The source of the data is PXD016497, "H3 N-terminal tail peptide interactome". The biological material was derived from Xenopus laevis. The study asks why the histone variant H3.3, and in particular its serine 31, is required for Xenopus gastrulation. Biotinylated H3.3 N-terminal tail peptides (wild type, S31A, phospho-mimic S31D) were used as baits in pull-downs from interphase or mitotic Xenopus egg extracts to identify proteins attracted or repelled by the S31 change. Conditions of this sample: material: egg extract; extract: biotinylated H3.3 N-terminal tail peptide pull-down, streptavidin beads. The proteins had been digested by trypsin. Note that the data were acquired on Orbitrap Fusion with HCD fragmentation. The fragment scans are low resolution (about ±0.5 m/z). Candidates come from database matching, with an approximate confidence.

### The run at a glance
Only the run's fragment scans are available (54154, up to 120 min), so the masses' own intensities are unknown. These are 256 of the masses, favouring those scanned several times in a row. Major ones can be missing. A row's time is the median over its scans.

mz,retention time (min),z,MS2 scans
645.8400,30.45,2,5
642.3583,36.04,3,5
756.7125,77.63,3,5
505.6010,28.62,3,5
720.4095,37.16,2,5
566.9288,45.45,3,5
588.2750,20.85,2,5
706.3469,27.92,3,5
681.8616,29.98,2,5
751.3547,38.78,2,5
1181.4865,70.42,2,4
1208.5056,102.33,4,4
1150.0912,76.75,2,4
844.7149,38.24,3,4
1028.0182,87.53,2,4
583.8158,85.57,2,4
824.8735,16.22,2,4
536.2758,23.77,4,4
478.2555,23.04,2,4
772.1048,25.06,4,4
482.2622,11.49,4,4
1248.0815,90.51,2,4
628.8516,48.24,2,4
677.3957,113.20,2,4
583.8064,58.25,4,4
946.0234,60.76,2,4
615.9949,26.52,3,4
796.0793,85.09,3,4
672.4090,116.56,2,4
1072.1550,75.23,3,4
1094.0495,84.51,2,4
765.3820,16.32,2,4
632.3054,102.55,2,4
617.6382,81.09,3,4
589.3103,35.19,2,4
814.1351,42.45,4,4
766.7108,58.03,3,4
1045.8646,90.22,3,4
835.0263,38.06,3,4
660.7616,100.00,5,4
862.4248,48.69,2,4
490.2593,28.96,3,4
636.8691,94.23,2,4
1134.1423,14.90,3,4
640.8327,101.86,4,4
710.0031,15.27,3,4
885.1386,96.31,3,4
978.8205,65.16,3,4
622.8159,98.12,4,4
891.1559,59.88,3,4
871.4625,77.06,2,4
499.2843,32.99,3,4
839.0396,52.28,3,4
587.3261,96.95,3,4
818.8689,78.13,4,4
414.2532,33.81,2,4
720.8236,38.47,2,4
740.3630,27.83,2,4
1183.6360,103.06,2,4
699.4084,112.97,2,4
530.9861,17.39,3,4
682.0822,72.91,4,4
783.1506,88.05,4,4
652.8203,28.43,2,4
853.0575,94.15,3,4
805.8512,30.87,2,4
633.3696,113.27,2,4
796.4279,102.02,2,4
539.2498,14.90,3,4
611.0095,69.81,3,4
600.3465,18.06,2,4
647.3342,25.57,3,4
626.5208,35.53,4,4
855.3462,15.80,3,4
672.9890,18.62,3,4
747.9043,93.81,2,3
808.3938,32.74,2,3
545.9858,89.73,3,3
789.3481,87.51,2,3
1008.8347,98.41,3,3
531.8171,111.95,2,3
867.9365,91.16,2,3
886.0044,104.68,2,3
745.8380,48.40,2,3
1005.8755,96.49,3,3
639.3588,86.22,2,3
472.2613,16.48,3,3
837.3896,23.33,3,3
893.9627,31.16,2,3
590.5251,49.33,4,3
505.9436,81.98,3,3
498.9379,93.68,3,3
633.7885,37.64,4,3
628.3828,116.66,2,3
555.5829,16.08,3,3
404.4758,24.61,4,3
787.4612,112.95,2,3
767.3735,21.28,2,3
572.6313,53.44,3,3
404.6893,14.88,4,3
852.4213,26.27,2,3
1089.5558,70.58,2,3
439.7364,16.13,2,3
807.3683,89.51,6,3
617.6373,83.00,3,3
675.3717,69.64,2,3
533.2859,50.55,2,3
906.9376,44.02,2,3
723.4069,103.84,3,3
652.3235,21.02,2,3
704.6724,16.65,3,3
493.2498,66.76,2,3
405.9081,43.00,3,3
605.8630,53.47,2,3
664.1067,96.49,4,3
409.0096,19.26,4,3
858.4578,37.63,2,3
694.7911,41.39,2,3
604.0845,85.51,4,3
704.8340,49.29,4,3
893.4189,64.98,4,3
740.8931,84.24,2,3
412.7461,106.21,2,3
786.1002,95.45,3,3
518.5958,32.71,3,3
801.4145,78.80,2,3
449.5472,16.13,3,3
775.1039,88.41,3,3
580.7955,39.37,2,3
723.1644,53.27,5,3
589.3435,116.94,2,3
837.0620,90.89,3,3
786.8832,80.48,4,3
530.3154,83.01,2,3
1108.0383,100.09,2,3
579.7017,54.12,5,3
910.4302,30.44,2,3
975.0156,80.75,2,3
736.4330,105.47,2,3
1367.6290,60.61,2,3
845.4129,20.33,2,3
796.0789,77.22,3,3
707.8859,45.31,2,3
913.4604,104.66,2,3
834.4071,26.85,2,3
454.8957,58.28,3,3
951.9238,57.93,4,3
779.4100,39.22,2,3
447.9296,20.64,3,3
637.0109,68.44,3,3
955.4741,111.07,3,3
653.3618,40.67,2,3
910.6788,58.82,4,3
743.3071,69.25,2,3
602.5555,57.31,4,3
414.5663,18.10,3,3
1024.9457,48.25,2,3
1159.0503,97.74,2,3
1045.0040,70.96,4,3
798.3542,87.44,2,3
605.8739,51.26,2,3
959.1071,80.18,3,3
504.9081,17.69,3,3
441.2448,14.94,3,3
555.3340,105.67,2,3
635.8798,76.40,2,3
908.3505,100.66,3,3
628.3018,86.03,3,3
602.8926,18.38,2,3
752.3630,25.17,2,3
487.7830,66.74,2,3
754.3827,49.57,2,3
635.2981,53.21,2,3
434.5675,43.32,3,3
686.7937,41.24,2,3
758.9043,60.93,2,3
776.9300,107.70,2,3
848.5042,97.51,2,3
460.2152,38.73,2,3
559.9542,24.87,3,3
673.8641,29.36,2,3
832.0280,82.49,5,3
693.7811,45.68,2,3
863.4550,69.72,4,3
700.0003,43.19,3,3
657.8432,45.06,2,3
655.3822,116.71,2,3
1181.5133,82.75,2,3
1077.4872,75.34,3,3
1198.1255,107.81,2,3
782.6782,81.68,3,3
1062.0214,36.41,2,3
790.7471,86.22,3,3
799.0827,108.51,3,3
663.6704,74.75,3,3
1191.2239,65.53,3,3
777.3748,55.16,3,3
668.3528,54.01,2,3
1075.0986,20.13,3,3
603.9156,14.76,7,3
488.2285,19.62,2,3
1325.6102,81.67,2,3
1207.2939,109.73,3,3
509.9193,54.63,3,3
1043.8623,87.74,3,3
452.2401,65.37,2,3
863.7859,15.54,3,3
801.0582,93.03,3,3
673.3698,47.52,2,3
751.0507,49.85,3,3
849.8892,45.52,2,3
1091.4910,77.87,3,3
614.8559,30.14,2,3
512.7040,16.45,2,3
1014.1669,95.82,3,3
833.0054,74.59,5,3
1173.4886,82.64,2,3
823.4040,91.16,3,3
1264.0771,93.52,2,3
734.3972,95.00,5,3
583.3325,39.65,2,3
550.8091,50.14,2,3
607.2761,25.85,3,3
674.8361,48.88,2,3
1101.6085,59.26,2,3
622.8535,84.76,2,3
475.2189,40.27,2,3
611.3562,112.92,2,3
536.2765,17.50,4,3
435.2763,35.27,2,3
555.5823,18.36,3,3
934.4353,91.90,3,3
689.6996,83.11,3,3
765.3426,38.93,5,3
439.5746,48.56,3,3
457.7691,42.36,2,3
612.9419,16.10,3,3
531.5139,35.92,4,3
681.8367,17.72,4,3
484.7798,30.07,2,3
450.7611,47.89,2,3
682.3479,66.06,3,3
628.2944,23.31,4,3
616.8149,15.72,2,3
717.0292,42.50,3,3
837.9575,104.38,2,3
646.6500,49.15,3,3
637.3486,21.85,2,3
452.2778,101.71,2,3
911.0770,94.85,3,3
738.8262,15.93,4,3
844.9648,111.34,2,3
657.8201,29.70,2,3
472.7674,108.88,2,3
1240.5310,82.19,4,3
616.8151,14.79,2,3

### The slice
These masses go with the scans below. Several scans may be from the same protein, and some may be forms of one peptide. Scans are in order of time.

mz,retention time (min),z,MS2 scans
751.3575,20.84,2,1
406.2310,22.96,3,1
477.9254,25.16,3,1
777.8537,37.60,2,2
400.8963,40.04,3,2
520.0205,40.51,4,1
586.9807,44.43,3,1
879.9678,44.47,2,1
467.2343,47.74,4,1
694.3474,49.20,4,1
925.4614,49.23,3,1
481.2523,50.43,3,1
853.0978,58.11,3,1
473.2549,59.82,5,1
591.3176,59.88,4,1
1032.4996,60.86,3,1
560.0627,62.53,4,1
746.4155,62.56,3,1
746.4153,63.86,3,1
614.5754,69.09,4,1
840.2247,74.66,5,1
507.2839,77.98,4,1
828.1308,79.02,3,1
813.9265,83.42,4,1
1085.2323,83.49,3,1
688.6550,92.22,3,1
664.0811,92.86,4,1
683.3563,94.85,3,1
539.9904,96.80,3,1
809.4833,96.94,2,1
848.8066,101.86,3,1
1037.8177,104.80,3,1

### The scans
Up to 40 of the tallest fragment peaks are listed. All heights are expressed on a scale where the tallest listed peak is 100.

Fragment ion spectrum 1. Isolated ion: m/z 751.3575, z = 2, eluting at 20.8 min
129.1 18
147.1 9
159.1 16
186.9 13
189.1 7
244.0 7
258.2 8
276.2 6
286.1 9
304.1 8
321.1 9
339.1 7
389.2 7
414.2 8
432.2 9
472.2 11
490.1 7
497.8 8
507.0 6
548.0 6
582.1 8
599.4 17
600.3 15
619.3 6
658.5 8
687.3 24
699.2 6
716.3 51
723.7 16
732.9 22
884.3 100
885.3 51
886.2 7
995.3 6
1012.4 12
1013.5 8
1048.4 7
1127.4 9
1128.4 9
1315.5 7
Fragment matches: 548.0 [y5], 619.3 [y6], 716.3 [y7], 884.3 [y9], 1012.4 [y10], 1127.4 [y11], 1315.5 [y13], 186.9 [b2], 490.1 [b5], 699.2 [y7-NH3], 995.3 [y10-NH3], 159.1 [a2], 687.3 [a7], 885.3 [y9 isotope], 1013.5 [y10 isotope]
What it could be: {"SVSTDQPAPANGMAR": 0.99}

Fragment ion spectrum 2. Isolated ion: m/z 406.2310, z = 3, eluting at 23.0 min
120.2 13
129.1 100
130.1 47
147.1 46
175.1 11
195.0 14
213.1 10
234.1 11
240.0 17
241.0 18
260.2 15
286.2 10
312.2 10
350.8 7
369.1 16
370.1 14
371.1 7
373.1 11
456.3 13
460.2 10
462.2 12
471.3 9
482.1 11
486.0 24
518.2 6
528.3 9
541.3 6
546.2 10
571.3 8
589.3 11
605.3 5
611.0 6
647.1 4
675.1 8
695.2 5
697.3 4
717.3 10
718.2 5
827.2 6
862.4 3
Fragment matches: 147.1 [y1], 260.2 [y2], 373.1 [y3], 460.2 [y4], 589.3 [y5], 717.3 [y6], 129.1 [y1-H2O], 571.3 [y5-H2O], 286.2 [y5-H2O(2+)], 241.0 [b2-NH3], 369.1 [b3-H2O], 482.1 [b4-H2O], 827.2 [b7-NH3], 240.0 [b2-H2O or y6(3+)], 718.2 [y6 isotope]
What it could be: {"QEEIKESLIK": 0.99}

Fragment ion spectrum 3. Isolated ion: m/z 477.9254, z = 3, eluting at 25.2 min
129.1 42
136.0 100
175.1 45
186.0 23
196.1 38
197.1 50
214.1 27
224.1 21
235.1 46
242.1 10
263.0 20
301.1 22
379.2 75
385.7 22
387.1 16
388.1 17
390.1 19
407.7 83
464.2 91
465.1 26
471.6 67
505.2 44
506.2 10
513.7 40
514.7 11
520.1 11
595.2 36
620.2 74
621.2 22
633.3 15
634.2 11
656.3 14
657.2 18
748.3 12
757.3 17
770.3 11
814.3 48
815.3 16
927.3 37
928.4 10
Fragment matches: 175.1 [y1], 505.2 [y4], 620.2 [y5], 757.3 [y6], 379.2 [y6(2+)], 814.3 [y7], 407.7 [y7(2+)], 927.3 [y8], 513.7 [y9(2+)], 595.2 [y10(2+)], 242.1 [b2], 224.1 [b2-H2O], 387.1 [b3-H2O], 388.1 [b3-NH3], 656.3 [b6-H2O], 214.1 [a2], 464.2 [y8(2+) or b8(2+)], 471.6 [parent-H2O(3+)], 136.0 [imm Y], 506.2 [y4 isotope], 621.2 [y5 isotope], 815.3 [y7 isotope], 928.4 [y8 isotope]
What it could be: {"QLYVLGHDAMKR selected as M+1": 0.99}

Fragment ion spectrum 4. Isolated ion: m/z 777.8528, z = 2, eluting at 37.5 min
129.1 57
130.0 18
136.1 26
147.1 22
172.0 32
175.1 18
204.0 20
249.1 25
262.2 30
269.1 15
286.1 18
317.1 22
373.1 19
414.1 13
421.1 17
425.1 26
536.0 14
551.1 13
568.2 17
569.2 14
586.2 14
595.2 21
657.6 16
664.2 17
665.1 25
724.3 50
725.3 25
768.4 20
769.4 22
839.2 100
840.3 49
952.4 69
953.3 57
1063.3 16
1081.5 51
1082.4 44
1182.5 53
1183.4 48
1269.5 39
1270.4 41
Fragment matches: 175.1 [y1], 262.2 [y2], 425.1 [y3], 595.2 [y5], 724.3 [y6], 839.2 [y7], 952.4 [y8], 1081.5 [y9], 1182.5 [y10], 1269.5 [y11], 172.0 [b2], 286.1 [b3], 373.1 [b4], 269.1 [b3-NH3], 586.2 [b6-NH3], 136.1 [imm Y], 725.3 [y6 isotope], 840.3 [y7 isotope], 1082.4 [y9 isotope], 1183.4 [y10 isotope]
What it could be: {"NGNSTEIDEGLYSR": 0.99}

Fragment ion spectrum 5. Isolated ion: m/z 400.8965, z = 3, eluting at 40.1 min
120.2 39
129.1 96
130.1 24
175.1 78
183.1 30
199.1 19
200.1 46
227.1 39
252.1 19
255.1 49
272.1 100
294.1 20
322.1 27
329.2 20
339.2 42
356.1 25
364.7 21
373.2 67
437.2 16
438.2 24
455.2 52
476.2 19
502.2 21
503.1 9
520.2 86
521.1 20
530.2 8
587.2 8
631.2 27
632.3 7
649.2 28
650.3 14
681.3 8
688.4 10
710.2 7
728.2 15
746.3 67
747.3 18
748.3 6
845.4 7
Fragment matches: 175.1 [y1], 272.1 [y2], 373.2 [y3], 520.2 [y4], 649.2 [y5], 746.3 [y6], 845.4 [y7], 356.1 [b3], 455.2 [b4], 681.3 [b6], 255.1 [y2-NH3], 502.2 [y4-H2O], 631.2 [y5-H2O], 364.7 [y6-H2O(2+)], 437.2 [b4-H2O], 438.2 [b4-NH3], 200.1 [a2], 120.2 [imm F], 521.1 [y4 isotope], 650.3 [y5 isotope], 747.3 [y6 isotope]
What it could be: {"NLKVPEFTPR": 0.99}

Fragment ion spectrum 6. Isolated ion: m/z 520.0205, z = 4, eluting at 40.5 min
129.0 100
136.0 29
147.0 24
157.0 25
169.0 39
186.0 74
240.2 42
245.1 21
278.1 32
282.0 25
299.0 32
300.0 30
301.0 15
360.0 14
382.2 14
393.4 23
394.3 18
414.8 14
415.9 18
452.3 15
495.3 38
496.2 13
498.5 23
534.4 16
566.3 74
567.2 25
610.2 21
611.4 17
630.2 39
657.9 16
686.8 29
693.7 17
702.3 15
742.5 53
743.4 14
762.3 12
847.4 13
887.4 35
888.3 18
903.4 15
Fragment matches: 147.0 [y1], 495.3 [y4], 693.7 [y11(2+)], 742.5 [y12(2+)], 847.4 [y14(2+)], 129.0 [y1-H2O], 157.0 [a2], 566.3 [b15(3+) or a6], 136.0 [imm Y], 496.2 [y4 isotope]
What it could be: {"SPAKPLPELNEDYKNSFK": 0.90}

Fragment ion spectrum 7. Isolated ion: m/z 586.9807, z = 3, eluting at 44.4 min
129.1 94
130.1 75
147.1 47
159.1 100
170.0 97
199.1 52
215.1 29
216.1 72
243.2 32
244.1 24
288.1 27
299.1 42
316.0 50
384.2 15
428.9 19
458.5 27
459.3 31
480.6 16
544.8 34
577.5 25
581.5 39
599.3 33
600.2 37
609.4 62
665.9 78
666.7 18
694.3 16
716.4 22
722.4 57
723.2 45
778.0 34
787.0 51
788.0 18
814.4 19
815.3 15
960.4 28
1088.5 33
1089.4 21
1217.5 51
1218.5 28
Fragment matches: 147.1 [y1], 459.3 [y4], 716.4 [y6], 458.5 [y8(2+)], 1088.5 [y10], 544.8 [y10(2+)], 1217.5 [y11], 609.4 [y11(2+)], 665.9 [y12(2+)], 722.4 [y13(2+)], 787.0 [y14(2+)], 316.0 [b2], 428.9 [b3], 215.1 [b3(2+)], 129.1 [y1-H2O], 288.1 [a2], 159.1 [imm W], 1089.4 [y10 isotope], 1218.5 [y11 isotope]
What it could be: {"WELIEGDAEKEALKK": 0.99}

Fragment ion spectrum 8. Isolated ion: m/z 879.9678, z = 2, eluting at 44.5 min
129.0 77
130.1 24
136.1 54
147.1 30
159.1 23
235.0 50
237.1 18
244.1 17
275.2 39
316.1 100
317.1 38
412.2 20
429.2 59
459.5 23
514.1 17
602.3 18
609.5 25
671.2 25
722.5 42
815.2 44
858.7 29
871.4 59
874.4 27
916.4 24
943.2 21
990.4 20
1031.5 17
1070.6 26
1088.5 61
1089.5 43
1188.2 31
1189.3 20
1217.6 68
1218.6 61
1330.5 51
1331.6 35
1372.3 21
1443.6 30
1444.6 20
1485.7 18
The same neutral mass as scan 7, at another charge and at about the same time. The peaks in common include that scan's b2, b3, y1, y4, y10, y11, y11(2+) and y13(2+).
Fragment matches: 147.1 [y1], 275.2 [y2], 459.5 [y4], 916.4 [y8], 1031.5 [y9], 1088.5 [y10], 1217.6 [y11], 609.5 [y11(2+)], 1330.5 [y12], 1443.6 [y13], 722.5 [y13(2+)], 316.1 [b2], 429.2 [b3], 671.2 [b5], 129.0 [y1-H2O], 1070.6 [y10-H2O], 514.1 [a4], 871.4 [parent-H2O(2+)], 1089.5 [y10 isotope], 1218.6 [y11 isotope], 1331.6 [y12 isotope], 1444.6 [y13 isotope]
What it could be: {"WELIEGDAEKEALKK": 0.99}

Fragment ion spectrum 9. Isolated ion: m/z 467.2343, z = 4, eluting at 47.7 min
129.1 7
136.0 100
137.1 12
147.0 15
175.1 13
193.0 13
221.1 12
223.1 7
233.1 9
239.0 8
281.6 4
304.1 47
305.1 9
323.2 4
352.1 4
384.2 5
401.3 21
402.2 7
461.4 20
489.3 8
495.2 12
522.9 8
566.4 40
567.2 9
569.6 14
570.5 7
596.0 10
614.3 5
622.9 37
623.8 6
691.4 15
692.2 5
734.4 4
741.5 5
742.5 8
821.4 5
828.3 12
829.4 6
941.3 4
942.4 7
Fragment matches: 175.1 [y1], 304.1 [y2], 522.9 [y9(2+)], 566.4 [y10(2+)], 622.9 [y11(2+)], 691.4 [y12(2+)], 461.4 [y12(3+)], 495.2 [y13(3+)], 221.1 [b2], 384.2 [b3], 193.0 [a2], 401.3 [y6(2+) or y3-H2O], 136.0 [imm Y]
What it could be: {"YGYTHLSAGDLLRDER": 0.99}

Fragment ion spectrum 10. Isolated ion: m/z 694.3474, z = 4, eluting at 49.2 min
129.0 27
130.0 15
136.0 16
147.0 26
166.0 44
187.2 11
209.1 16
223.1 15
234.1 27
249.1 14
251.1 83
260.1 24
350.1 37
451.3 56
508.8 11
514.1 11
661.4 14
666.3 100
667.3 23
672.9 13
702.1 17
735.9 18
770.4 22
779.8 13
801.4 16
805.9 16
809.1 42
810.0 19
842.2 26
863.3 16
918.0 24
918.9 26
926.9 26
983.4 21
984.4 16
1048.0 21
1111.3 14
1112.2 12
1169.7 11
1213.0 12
Fragment matches: 147.0 [y1], 260.1 [y2], 451.3 [y7(2+)], 508.8 [y8(2+)], 666.3 [y11(2+)], 702.1 [y12(2+)], 514.1 [y13(3+)], 805.9 [y14(2+)], 863.3 [y15(2+)], 926.9 [y16(2+)], 983.4 [y17(2+)], 1048.0 [y18(2+)], 1169.7 [y20(2+)], 1213.0 [y21(2+)], 809.1 [y21(3+)], 842.2 [y22(3+)], 251.1 [b2], 350.1 [b3], 129.0 [y1-H2O], 918.0 [y16-H2O(2+)], 223.1 [a2], 770.4 [y13(2+) or y6-NH3]
What it could be: {"IHVSDQEIQNAHASLDDNRLEELK": 0.99}

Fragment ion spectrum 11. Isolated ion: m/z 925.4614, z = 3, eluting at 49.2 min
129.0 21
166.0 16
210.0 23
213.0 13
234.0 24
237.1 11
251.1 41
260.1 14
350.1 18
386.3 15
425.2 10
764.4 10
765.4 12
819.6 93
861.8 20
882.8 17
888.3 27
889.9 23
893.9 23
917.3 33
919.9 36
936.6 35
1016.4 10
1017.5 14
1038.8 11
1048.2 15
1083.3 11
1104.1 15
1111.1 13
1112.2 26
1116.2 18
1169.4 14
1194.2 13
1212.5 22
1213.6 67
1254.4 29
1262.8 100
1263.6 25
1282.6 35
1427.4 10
Same neutral mass as scan 10, at another charge and at about the same time. Shared peaks include scan 10's b2, b3, y2, y18(2+) and y20(2+).
Fragment matches: 260.1 [y2], 1016.4 [y8], 1048.2 [y18(2+)], 1112.2 [y19(2+)], 1169.4 [y20(2+)], 1213.6 [y21(2+)], 1262.8 [y22(2+)], 251.1 [b2], 350.1 [b3], 129.0 [y1-H2O]
What it could be: {"IHVSDQEIQNAHASLDDNRLEELK": 0.90}

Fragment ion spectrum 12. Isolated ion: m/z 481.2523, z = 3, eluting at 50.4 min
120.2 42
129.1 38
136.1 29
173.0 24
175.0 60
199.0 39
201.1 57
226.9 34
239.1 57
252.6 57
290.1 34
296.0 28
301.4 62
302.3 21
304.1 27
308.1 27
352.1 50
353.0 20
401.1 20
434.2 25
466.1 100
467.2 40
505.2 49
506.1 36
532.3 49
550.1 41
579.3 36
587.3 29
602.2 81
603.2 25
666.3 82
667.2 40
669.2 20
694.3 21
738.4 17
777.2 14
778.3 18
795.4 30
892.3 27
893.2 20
Fragment matches: 175.0 [y1], 466.1 [y4], 579.3 [y5], 290.1 [y5(2+)], 666.3 [y6], 795.4 [y7], 892.3 [y8], 602.2 [y11(2+)], 239.1 [b2], 352.1 [b3], 550.1 [b5], 304.1 [y2-H2O], 778.3 [y7-NH3], 467.2 [y4 isotope], 667.2 [y6 isotope], 893.2 [y8 isotope]
What it could be: {"HTLPTPESLGSFR": 0.99}

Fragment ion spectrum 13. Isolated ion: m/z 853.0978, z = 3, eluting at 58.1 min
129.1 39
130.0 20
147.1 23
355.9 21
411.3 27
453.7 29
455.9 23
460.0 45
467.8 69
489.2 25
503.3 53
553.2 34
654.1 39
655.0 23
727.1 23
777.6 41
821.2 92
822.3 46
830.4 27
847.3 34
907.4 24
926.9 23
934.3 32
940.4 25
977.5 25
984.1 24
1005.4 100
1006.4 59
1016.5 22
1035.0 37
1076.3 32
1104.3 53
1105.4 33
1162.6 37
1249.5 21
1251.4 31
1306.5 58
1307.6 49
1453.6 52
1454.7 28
Fragment matches: 147.1 [y1], 460.0 [y4], 830.4 [y7], 1105.4 [y9], 1162.6 [y10], 1249.5 [y11], 1306.5 [y12], 654.1 [y12(2+)], 1453.6 [y13], 821.2 [b7], 934.3 [b8], 467.8 [b8(2+)], 1005.4 [b9], 503.3 [b9(2+)], 1104.3 [b10], 1251.4 [b11], 940.4 [y8-H2O], 984.1 [b18-H2O(2+)], 411.3 [b7(2+) or y11-H2O(3+)], 553.2 [y9(2+) or b10(2+)], 727.1 [y13(2+) or b14(2+)], 847.3 [parent-H2O(3+)], 822.3 [b7 isotope], 1006.4 [b9 isotope], 1307.6 [y12 isotope], 1454.7 [y13 isotope]
What it could be: {"NSRYDGQIAVFGSGFQEQLGKQK": 0.99}

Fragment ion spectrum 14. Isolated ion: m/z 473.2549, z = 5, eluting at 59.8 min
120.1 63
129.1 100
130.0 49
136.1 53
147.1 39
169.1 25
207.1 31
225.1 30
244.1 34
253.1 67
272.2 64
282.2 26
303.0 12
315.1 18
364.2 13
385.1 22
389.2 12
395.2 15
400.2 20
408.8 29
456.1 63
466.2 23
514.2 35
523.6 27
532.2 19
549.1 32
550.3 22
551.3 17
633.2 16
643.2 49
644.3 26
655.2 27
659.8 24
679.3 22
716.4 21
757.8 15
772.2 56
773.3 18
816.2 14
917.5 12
Fragment matches: 147.1 [y1], 679.3 [y5], 408.8 [y6(2+)], 659.8 [y11(2+)], 716.4 [y12(2+)], 655.2 [y17(3+)], 400.2 [b3], 466.2 [b8(2+)], 129.1 [y1-H2O], 120.1 [imm F]
What it could be: {"FDHPALLHLGFQGLHEFQKK": 0.90}

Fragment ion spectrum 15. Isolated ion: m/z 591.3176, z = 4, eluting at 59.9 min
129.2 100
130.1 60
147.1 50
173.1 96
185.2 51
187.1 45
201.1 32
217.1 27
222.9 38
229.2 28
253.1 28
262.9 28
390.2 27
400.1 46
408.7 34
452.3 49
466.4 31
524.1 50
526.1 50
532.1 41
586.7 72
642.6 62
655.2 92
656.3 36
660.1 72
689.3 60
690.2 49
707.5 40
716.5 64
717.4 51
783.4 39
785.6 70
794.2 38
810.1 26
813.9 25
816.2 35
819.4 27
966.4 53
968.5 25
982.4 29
The same neutral mass as scan 14, in a different charge state and at about the same time. The peaks in common include scan 14's b3, b8(2+), y1, y11(2+), y12(2+) and y17(3+).
Fragment matches: 147.1 [y1], 816.2 [y6], 660.1 [y11(2+)], 716.5 [y12(2+)], 982.4 [y17(2+)], 655.2 [y17(3+)], 262.9 [b2], 400.1 [b3], 794.2 [b7], 466.4 [b8(2+)], 689.3 [b12(2+)], 968.5 [y8-H2O]
What it could be: {"FDHPALLHLGFQGLHEFQKK": 0.90}

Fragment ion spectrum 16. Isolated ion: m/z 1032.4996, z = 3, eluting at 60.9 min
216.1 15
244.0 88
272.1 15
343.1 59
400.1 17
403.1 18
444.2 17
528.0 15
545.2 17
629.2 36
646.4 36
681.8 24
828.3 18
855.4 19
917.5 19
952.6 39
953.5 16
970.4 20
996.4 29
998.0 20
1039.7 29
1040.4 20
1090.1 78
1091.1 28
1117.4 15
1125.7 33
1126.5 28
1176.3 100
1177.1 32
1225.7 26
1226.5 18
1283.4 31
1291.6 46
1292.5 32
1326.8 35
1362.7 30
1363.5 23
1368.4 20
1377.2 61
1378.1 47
Fragment matches: 272.1 [y2], 400.1 [y3], 629.2 [y5], 855.4 [y7], 970.4 [y8], 1291.6 [y11], 646.4 [y11(2+)], 1362.7 [y12], 681.8 [y12(2+)], 952.6 [y18(2+)], 996.4 [y19(2+)], 1039.7 [y20(2+)], 1090.1 [y21(2+)], 1125.7 [y22(2+)], 1176.3 [y23(2+)], 1225.7 [y24(2+)], 1283.4 [y25(2+)], 1326.8 [y26(2+)], 1377.2 [y27(2+)], 244.0 [b2], 343.1 [b3], 444.2 [b4], 828.3 [b8-H2O], 216.1 [a2], 1292.5 [y11 isotope], 1363.5 [y12 isotope]
What it could be: {"NEVTSDVTATSSAGANLDAPSHDIITQQPR": 0.99}

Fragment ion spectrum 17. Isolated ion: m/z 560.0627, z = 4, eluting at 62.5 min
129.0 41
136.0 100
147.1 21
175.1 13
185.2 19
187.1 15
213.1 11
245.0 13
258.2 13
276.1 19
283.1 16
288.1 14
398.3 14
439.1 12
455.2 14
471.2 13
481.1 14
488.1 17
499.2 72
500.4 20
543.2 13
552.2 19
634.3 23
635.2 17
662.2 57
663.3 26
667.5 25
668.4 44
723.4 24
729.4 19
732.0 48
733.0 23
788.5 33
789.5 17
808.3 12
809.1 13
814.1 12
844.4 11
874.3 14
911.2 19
Fragment matches: 147.1 [y1], 276.1 [y2], 439.1 [y3], 552.2 [y4], 732.0 [y12(2+)], 788.5 [y13(2+)], 398.3 [b3], 499.2 [b4], 662.2 [b5], 729.4 [b12(2+)], 471.2 [a4], 634.3 [a5], 129.0 [a1 or y1-H2O], 136.0 [imm Y], 500.4 [b4 isotope], 663.3 [b5 isotope]
What it could be: {"RIQTYLQSTRPIIDLYEK": 0.99}

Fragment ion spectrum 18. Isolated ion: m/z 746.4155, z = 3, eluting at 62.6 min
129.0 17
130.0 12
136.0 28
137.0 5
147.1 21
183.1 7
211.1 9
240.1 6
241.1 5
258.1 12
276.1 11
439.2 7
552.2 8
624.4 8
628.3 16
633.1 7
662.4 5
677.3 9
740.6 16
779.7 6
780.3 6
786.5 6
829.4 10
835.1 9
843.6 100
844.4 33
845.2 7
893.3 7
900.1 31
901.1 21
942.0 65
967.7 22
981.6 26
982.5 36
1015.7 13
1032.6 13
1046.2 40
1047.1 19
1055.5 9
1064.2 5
The same neutral mass as scan 17, in a different charge state and at about the same time. The peaks in common include scan 17's b5, y1, y2, y3 and y4.
Fragment matches: 147.1 [y1], 276.1 [y2], 439.2 [y3], 552.2 [y4], 780.3 [y6], 893.3 [y7], 662.4 [b5], 786.5 [b13(2+)], 843.6 [b14(2+)], 900.1 [b15(2+)], 981.6 [b16(2+)], 1046.2 [b17(2+)], 258.1 [y2-H2O], 779.7 [y13-H2O(2+)], 129.0 [a1 or y1-H2O], 624.4 [y10(2+) or b10(2+)], 740.6 [parent-H2O(3+)], 136.0 [imm Y]
What it could be: {"RIQTYLQSTRPIIDLYEK": 0.99}

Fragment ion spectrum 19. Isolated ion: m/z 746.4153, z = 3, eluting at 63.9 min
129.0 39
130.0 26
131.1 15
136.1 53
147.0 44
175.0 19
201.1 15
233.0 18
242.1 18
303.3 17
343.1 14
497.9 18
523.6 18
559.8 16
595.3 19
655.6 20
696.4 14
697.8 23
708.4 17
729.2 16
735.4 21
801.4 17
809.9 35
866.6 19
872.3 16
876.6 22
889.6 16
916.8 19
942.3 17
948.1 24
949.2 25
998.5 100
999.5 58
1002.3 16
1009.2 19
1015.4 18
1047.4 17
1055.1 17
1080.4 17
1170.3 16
Fragment matches: 175.0 [y1], 303.3 [y2], 595.3 [y4], 708.4 [y5], 497.9 [y12(3+)], 809.9 [y13(2+)], 866.6 [y14(2+)], 948.1 [y15(2+)], 998.5 [y16(2+)], 242.1 [b2], 343.1 [b3], 729.2 [b6-H2O], 136.1 [imm Y]
What it could be: {"IQTYLQSTRPIIDLYEKR": 0.90}

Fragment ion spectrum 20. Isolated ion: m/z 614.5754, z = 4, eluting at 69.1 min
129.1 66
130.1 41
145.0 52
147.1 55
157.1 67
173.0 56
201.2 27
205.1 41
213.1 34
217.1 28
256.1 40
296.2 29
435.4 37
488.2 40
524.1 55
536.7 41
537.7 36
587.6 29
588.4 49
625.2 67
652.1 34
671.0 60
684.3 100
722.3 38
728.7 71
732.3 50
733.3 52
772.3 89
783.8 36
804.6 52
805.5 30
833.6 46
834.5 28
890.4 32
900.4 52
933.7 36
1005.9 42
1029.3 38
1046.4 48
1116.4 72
Fragment matches: 147.1 [y1], 732.3 [y7], 435.4 [y8(2+)], 833.6 [y15(2+)], 890.4 [y16(2+)], 933.7 [y17(2+)], 1005.9 [y19(2+)], 671.0 [y19(3+)], 173.0 [b2], 587.6 [b12(2+)], 129.1 [y1-H2O], 217.1 [y2-NH3], 145.0 [a2]
What it could be: {"ATTGDGSSILDRAVIEHNLLSASK": 0.90}

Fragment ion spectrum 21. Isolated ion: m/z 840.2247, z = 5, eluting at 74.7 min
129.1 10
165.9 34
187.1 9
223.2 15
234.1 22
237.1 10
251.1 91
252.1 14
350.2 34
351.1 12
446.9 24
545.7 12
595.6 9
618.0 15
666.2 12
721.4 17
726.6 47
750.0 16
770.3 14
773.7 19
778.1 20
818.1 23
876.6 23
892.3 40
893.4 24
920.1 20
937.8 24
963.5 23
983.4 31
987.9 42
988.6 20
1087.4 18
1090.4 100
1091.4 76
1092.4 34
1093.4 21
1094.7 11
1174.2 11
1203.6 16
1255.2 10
Fragment matches: 666.2 [y6], 892.3 [y8], 446.9 [y8(2+)], 1090.4 [y10], 545.7 [y10(2+)], 1203.6 [y11], 721.4 [y13(2+)], 251.1 [b2], 350.2 [b3], 937.8 [b17(2+)], 223.2 [a2], 893.4 [y8 isotope], 1091.4 [y10 isotope]
What it could be: {"IHVSDQEIQNAHASLDDNRLEELKHTLPTPESLGSFR": 0.90}

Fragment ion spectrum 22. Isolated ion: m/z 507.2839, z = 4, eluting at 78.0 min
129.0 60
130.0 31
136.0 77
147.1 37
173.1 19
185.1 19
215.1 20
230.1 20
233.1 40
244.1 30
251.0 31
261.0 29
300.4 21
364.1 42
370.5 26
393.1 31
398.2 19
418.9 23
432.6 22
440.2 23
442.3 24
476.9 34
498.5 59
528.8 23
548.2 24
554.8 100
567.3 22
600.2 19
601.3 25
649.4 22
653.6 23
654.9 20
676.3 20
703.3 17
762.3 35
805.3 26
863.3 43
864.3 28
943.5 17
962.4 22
Fragment matches: 147.1 [y1], 432.6 [y7(2+)], 554.8 [y9(2+)], 251.0 [b2], 364.1 [b3], 548.2 [b5], 676.3 [b6], 805.3 [b7], 129.0 [y1-H2O], 233.1 [b2-H2O]
What it could be: {"LHLIAQELPFDRFAEVK": 0.99}

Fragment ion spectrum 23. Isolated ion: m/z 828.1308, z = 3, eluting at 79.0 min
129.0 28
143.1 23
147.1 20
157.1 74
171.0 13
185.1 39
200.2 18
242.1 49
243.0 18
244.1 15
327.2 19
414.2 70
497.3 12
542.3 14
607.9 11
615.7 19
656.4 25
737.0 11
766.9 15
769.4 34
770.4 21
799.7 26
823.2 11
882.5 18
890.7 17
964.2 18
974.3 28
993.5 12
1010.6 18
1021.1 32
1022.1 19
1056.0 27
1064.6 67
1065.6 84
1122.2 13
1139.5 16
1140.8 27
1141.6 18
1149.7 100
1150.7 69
Fragment matches: 147.1 [y1], 414.2 [y4], 542.3 [y5], 656.4 [y6], 769.4 [y7], 882.5 [y8], 1010.6 [y9], 1139.5 [y10], 890.7 [y15(2+)], 964.2 [y16(2+)], 1021.1 [y17(2+)], 1064.6 [y18(2+)], 1149.7 [y20(2+)], 766.9 [y20(3+)], 185.1 [b2], 242.1 [b3], 615.7 [b11(2+)], 737.0 [b13(2+)], 129.0 [y1-H2O], 993.5 [y9-NH3], 1140.8 [y20-H2O(2+)], 157.1 [a2], 327.2 [a4], 770.4 [y7 isotope]
What it could be: {"AIGISNFNREQIEQLLNKPGLK": 0.99}

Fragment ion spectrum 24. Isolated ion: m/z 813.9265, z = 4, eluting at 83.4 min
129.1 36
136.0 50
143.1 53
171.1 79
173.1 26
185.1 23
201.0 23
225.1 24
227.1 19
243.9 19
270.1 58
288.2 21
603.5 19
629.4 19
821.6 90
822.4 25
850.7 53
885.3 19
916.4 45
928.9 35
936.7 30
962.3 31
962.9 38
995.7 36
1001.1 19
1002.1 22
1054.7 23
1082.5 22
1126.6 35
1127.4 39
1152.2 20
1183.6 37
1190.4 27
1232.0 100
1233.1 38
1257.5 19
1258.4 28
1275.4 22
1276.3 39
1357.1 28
Fragment matches: 916.4 [y8], 1257.5 [y11], 629.4 [y11(2+)], 1054.7 [y18(2+)], 1126.6 [y20(2+)], 1183.6 [y21(2+)], 1232.0 [y22(2+)], 821.6 [y22(3+)], 1275.4 [y23(2+)], 850.7 [y23(3+)], 1357.1 [y24(2+)], 962.3 [y26(3+)], 171.1 [b2], 270.1 [b3], 185.1 [b4(2+)], 129.1 [y1-H2O], 1127.4 [b12-H2O], 143.1 [a2], 136.0 [imm Y]
What it could be: {"GIVVTAYSPLGSPDRPWAKPEDPSLLEETK": 0.90}

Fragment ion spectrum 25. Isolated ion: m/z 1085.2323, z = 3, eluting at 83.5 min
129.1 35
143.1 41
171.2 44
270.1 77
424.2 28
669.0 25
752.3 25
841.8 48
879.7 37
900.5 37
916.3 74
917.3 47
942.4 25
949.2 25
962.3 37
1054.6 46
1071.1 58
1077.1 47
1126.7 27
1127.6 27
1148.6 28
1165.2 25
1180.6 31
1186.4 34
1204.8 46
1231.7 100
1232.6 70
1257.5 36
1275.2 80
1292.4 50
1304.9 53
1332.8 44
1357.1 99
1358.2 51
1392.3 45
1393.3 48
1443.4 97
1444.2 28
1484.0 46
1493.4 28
Fragment matches: 916.3 [y8], 1257.5 [y11], 1054.6 [y18(2+)], 1126.7 [y20(2+)], 1231.7 [y22(2+)], 1275.2 [y23(2+)], 1357.1 [y24(2+)], 1392.3 [y25(2+)], 962.3 [y26(3+)], 171.2 [b2], 270.1 [b3], 129.1 [y1-H2O], 1127.6 [b12-H2O], 143.1 [a2], 917.3 [y8 isotope]
What it could be: {"GIVVTAYSPLGSPDRPWAKPEDPSLLEETK selected as M+1": 0.90}

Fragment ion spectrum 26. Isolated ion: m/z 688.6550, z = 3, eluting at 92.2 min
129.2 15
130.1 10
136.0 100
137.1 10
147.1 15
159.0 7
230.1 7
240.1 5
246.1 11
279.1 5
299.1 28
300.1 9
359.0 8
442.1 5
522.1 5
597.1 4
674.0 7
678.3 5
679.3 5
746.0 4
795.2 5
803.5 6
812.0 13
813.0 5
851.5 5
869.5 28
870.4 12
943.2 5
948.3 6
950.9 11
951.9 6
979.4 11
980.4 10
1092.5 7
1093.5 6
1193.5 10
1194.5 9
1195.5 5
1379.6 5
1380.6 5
Fragment matches: 147.1 [y1], 246.1 [y2], 522.1 [y4], 678.3 [y5], 979.4 [y7], 1092.5 [y8], 1193.5 [y9], 1379.6 [y10], 812.0 [y12(2+)], 869.5 [y13(2+)], 442.1 [b3], 129.2 [y1-H2O], 746.0 [y11-H2O(2+)], 299.1 [a2], 136.0 [imm Y], 159.0 [imm W], 1194.5 [y9 isotope], 1380.6 [y10 isotope]
What it could be: {"YYDNEWTLWDRFEVK": 0.99}

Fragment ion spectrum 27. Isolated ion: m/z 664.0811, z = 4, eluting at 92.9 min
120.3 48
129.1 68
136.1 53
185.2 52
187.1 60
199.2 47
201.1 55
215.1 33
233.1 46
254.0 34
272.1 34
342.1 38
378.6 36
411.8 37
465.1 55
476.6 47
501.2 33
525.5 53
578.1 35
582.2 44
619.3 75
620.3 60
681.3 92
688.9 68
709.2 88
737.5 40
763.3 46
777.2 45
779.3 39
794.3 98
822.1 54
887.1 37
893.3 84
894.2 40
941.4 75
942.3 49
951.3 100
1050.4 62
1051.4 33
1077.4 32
Fragment matches: 465.1 [y5], 779.3 [y8], 893.3 [y9], 1077.4 [y11], 709.2 [b7], 411.8 [b8(2+)], 951.3 [b9], 1050.4 [b10], 582.2 [b11(2+)], 894.2 [y9 isotope], 1051.4 [b10 isotope]
What it could be: {"AHNEADALEVLALTQAINENASGSSK": 0.90}

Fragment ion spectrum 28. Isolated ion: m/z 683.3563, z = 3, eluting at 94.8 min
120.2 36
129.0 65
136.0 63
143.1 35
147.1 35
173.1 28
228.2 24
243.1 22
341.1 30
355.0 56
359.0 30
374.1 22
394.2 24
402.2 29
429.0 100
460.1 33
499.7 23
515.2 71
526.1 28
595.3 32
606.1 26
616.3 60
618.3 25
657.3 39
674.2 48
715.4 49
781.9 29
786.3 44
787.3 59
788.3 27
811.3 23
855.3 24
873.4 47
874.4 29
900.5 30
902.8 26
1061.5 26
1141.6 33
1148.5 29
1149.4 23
Fragment matches: 147.1 [y1], 460.1 [y4], 616.3 [y6], 786.3 [y8], 873.4 [y9], 1061.5 [y11], 1148.5 [y12], 374.1 [b3], 674.2 [b6], 787.3 [b7], 900.5 [b8], 129.0 [y1-H2O], 394.2 [b7(2+) or y8(2+)], 788.3 [b7 isotope], 874.4 [y9 isotope], 1149.4 [y12 isotope]
What it could be: {"MQNSNVLISGMSGLGVEIAK": 0.99}

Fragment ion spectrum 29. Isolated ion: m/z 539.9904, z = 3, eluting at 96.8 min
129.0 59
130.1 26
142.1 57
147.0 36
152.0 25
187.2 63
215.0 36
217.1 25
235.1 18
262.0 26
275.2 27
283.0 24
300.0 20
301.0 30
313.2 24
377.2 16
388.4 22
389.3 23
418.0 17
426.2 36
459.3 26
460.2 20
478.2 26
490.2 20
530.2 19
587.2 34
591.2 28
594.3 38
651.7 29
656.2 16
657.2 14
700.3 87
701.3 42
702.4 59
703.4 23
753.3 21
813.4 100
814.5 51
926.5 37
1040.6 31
Fragment matches: 147.0 [y1], 275.2 [y2], 388.4 [y3], 459.3 [y4], 587.2 [y5], 700.3 [y6], 813.4 [y7], 926.5 [y8], 1040.6 [y9], 594.3 [y10(2+)], 651.7 [y11(2+)], 702.4 [y12(2+)], 753.3 [y13(2+)], 215.0 [b2], 129.0 [y1-H2O], 187.2 [a2], 701.3 [y6 isotope], 814.5 [y7 isotope]
What it could be: {"LTTDFNIILQALKK": 0.99}

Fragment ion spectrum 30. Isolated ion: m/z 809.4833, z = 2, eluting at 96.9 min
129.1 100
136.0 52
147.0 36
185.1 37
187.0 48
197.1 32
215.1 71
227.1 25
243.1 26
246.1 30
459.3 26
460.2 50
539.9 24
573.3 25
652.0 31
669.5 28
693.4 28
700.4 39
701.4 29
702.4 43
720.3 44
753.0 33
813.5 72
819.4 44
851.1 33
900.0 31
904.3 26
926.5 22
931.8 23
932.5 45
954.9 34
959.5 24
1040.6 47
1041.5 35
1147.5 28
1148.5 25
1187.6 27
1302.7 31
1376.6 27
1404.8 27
Same neutral mass as scan 29, at another charge and at about the same time. Shared peaks include scan 29's y4, y6, y7, y8, y9, y11(2+), y12(2+) and y13(2+).
Fragment matches: 147.0 [y1], 459.3 [y4], 700.4 [y6], 813.5 [y7], 926.5 [y8], 1040.6 [y9], 1187.6 [y10], 1302.7 [y11], 652.0 [y11(2+)], 702.4 [y12(2+)], 753.0 [y13(2+)], 215.1 [b2], 129.1 [y1-H2O], 693.4 [y12-H2O(2+)], 197.1 [b2-H2O], 187.0 [a2], 1041.5 [y9 isotope]
What it could be: {"LTTDFNIILQALKK": 0.99}

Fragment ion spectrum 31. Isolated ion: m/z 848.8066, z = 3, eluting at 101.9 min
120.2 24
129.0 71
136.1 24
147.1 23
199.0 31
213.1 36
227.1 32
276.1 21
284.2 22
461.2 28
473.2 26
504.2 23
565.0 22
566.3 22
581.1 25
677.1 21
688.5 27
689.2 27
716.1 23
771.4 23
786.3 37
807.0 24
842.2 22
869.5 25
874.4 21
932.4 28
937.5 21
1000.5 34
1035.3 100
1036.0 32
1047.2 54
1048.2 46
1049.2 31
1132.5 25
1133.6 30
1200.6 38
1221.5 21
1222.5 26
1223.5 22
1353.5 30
Fragment matches: 147.1 [y1], 581.1 [y5], 1132.5 [y10], 842.2 [b7], 504.2 [b13(3+)], 869.5 [b15(2+)], 129.0 [y1-H2O], 677.1 [y6-NH3], 1035.3 [y9 or y18(2+)], 120.2 [imm F]
What it could be: {"ISFKPLREALQEPDILITDFAK": 0.90}

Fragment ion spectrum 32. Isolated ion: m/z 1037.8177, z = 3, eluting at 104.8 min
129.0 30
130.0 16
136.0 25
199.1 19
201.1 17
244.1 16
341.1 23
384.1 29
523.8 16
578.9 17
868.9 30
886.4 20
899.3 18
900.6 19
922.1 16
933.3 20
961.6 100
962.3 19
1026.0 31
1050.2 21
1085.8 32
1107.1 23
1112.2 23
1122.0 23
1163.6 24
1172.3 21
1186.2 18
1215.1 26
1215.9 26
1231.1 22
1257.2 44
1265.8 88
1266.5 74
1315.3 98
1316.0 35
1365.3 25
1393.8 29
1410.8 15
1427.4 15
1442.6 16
Fragment matches: 1107.1 [y19(2+)], 1163.6 [y20(2+)], 1215.1 [y21(2+)], 1265.8 [y22(2+)], 1315.3 [y23(2+)], 961.6 [y26(3+)], 384.1 [b4], 899.3 [b9], 1231.1 [b23(2+)], 962.3 [b18-H2O(2+)], 1122.0 [b21-H2O(2+)], 1410.8 [b26-H2O(2+)]
What it could be: {"DNPGVVTCLDEARHGFETGDFVTFTEVR": 0.80}

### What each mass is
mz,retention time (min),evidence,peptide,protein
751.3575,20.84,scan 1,SVSTDQPAPANGMAR,uba1a
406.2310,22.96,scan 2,QEEIKESLIK,uba1a
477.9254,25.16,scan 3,QLYVLGHDAMKR selected as M+1,uba1a
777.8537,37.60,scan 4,NGNSTEIDEGLYSR,uba1a
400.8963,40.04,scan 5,NLKVPEFTPR,uba1a
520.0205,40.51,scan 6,SPAKPLPELNEDYKNSFK,ssb-b
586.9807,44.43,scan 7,WELIEGDAEKEALKK,ssb-b
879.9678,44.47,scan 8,WELIEGDAEKEALKK,ssb-b
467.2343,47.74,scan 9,YGYTHLSAGDLLRDER,cmpk1
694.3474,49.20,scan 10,IHVSDQEIQNAHASLDDNRLEELK,uba1a
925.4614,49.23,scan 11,IHVSDQEIQNAHASLDDNRLEELK,uba1a
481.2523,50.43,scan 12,HTLPTPESLGSFR,uba1a
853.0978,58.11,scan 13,NSRYDGQIAVFGSGFQEQLGKQK,uba1a
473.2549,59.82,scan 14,FDHPALLHLGFQGLHEFQKK,uba1a
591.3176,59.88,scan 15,FDHPALLHLGFQGLHEFQKK,uba1a
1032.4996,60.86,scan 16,NEVTSDVTATSSAGANLDAPSHDIITQQPR,htt.L
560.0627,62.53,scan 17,RIQTYLQSTRPIIDLYEK,cmpk1
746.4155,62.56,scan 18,RIQTYLQSTRPIIDLYEK,cmpk1
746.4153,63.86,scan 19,IQTYLQSTRPIIDLYEKR,cmpk1
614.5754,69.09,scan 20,ATTGDGSSILDRAVIEHNLLSASK,cops4.L
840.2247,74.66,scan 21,IHVSDQEIQNAHASLDDNRLEELKHTLPTPESLGSFR,uba1a
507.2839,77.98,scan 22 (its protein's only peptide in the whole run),LHLIAQELPFDRFAEVK,exoc5.L (rests on one peptide)
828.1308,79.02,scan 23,AIGISNFNREQIEQLLNKPGLK,akr1b1.S
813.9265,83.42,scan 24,GIVVTAYSPLGSPDRPWAKPEDPSLLEETK,akr1b1.S
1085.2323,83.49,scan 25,GIVVTAYSPLGSPDRPWAKPEDPSLLEETK selected as M+1,akr1b1.S
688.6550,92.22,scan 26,YYDNEWTLWDRFEVK,uba1a
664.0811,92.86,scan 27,AHNEADALEVLALTQAINENASGSSK,uba1a
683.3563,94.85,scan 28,MQNSNVLISGMSGLGVEIAK,uba1a
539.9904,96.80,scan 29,LTTDFNIILQALKK,ssb-b
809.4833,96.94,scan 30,LTTDFNIILQALKK,ssb-b
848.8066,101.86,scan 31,ISFKPLREALQEPDILITDFAK,uba1a
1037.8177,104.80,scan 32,DNPGVVTCLDEARHGFETGDFVTFTEVR (uncertain),"uba1a, if the peptide is right"

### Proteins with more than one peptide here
- Scans 1, 2, 3, 4, 5, 10, 11, 12, 13, 14, 15, 21, 26, 27, 28 and 31: 14 peptides of E1 ubiquitin-activating enzyme (uba1a, Q801S7). These scans cover residues 28-88, 300-341, 348-383, 449-471, 794-803, 808-844 and 948-962 of its 1059 residues. Scan 32 may belong here too.
- Scans 6, 7, 8, 29 and 30: 3 peptides of Lupus La protein homolog B (ssb-b, P28049). These scans cover residues 60-73, 91-108 and 302-316 of its 427 residues.
- Scans 9, 17, 18 and 19: 3 peptides of UMP-CMP kinase (cmpk1, Q7ZX23). These scans cover residues 27-42 and 151-169 of its 193 residues.
- Scans 23, 24 and 25: 2 peptides of aldose reductase (akr1b1.S, Q6PAB5). These scans cover residues 158-179 and 206-235 of its 318 residues.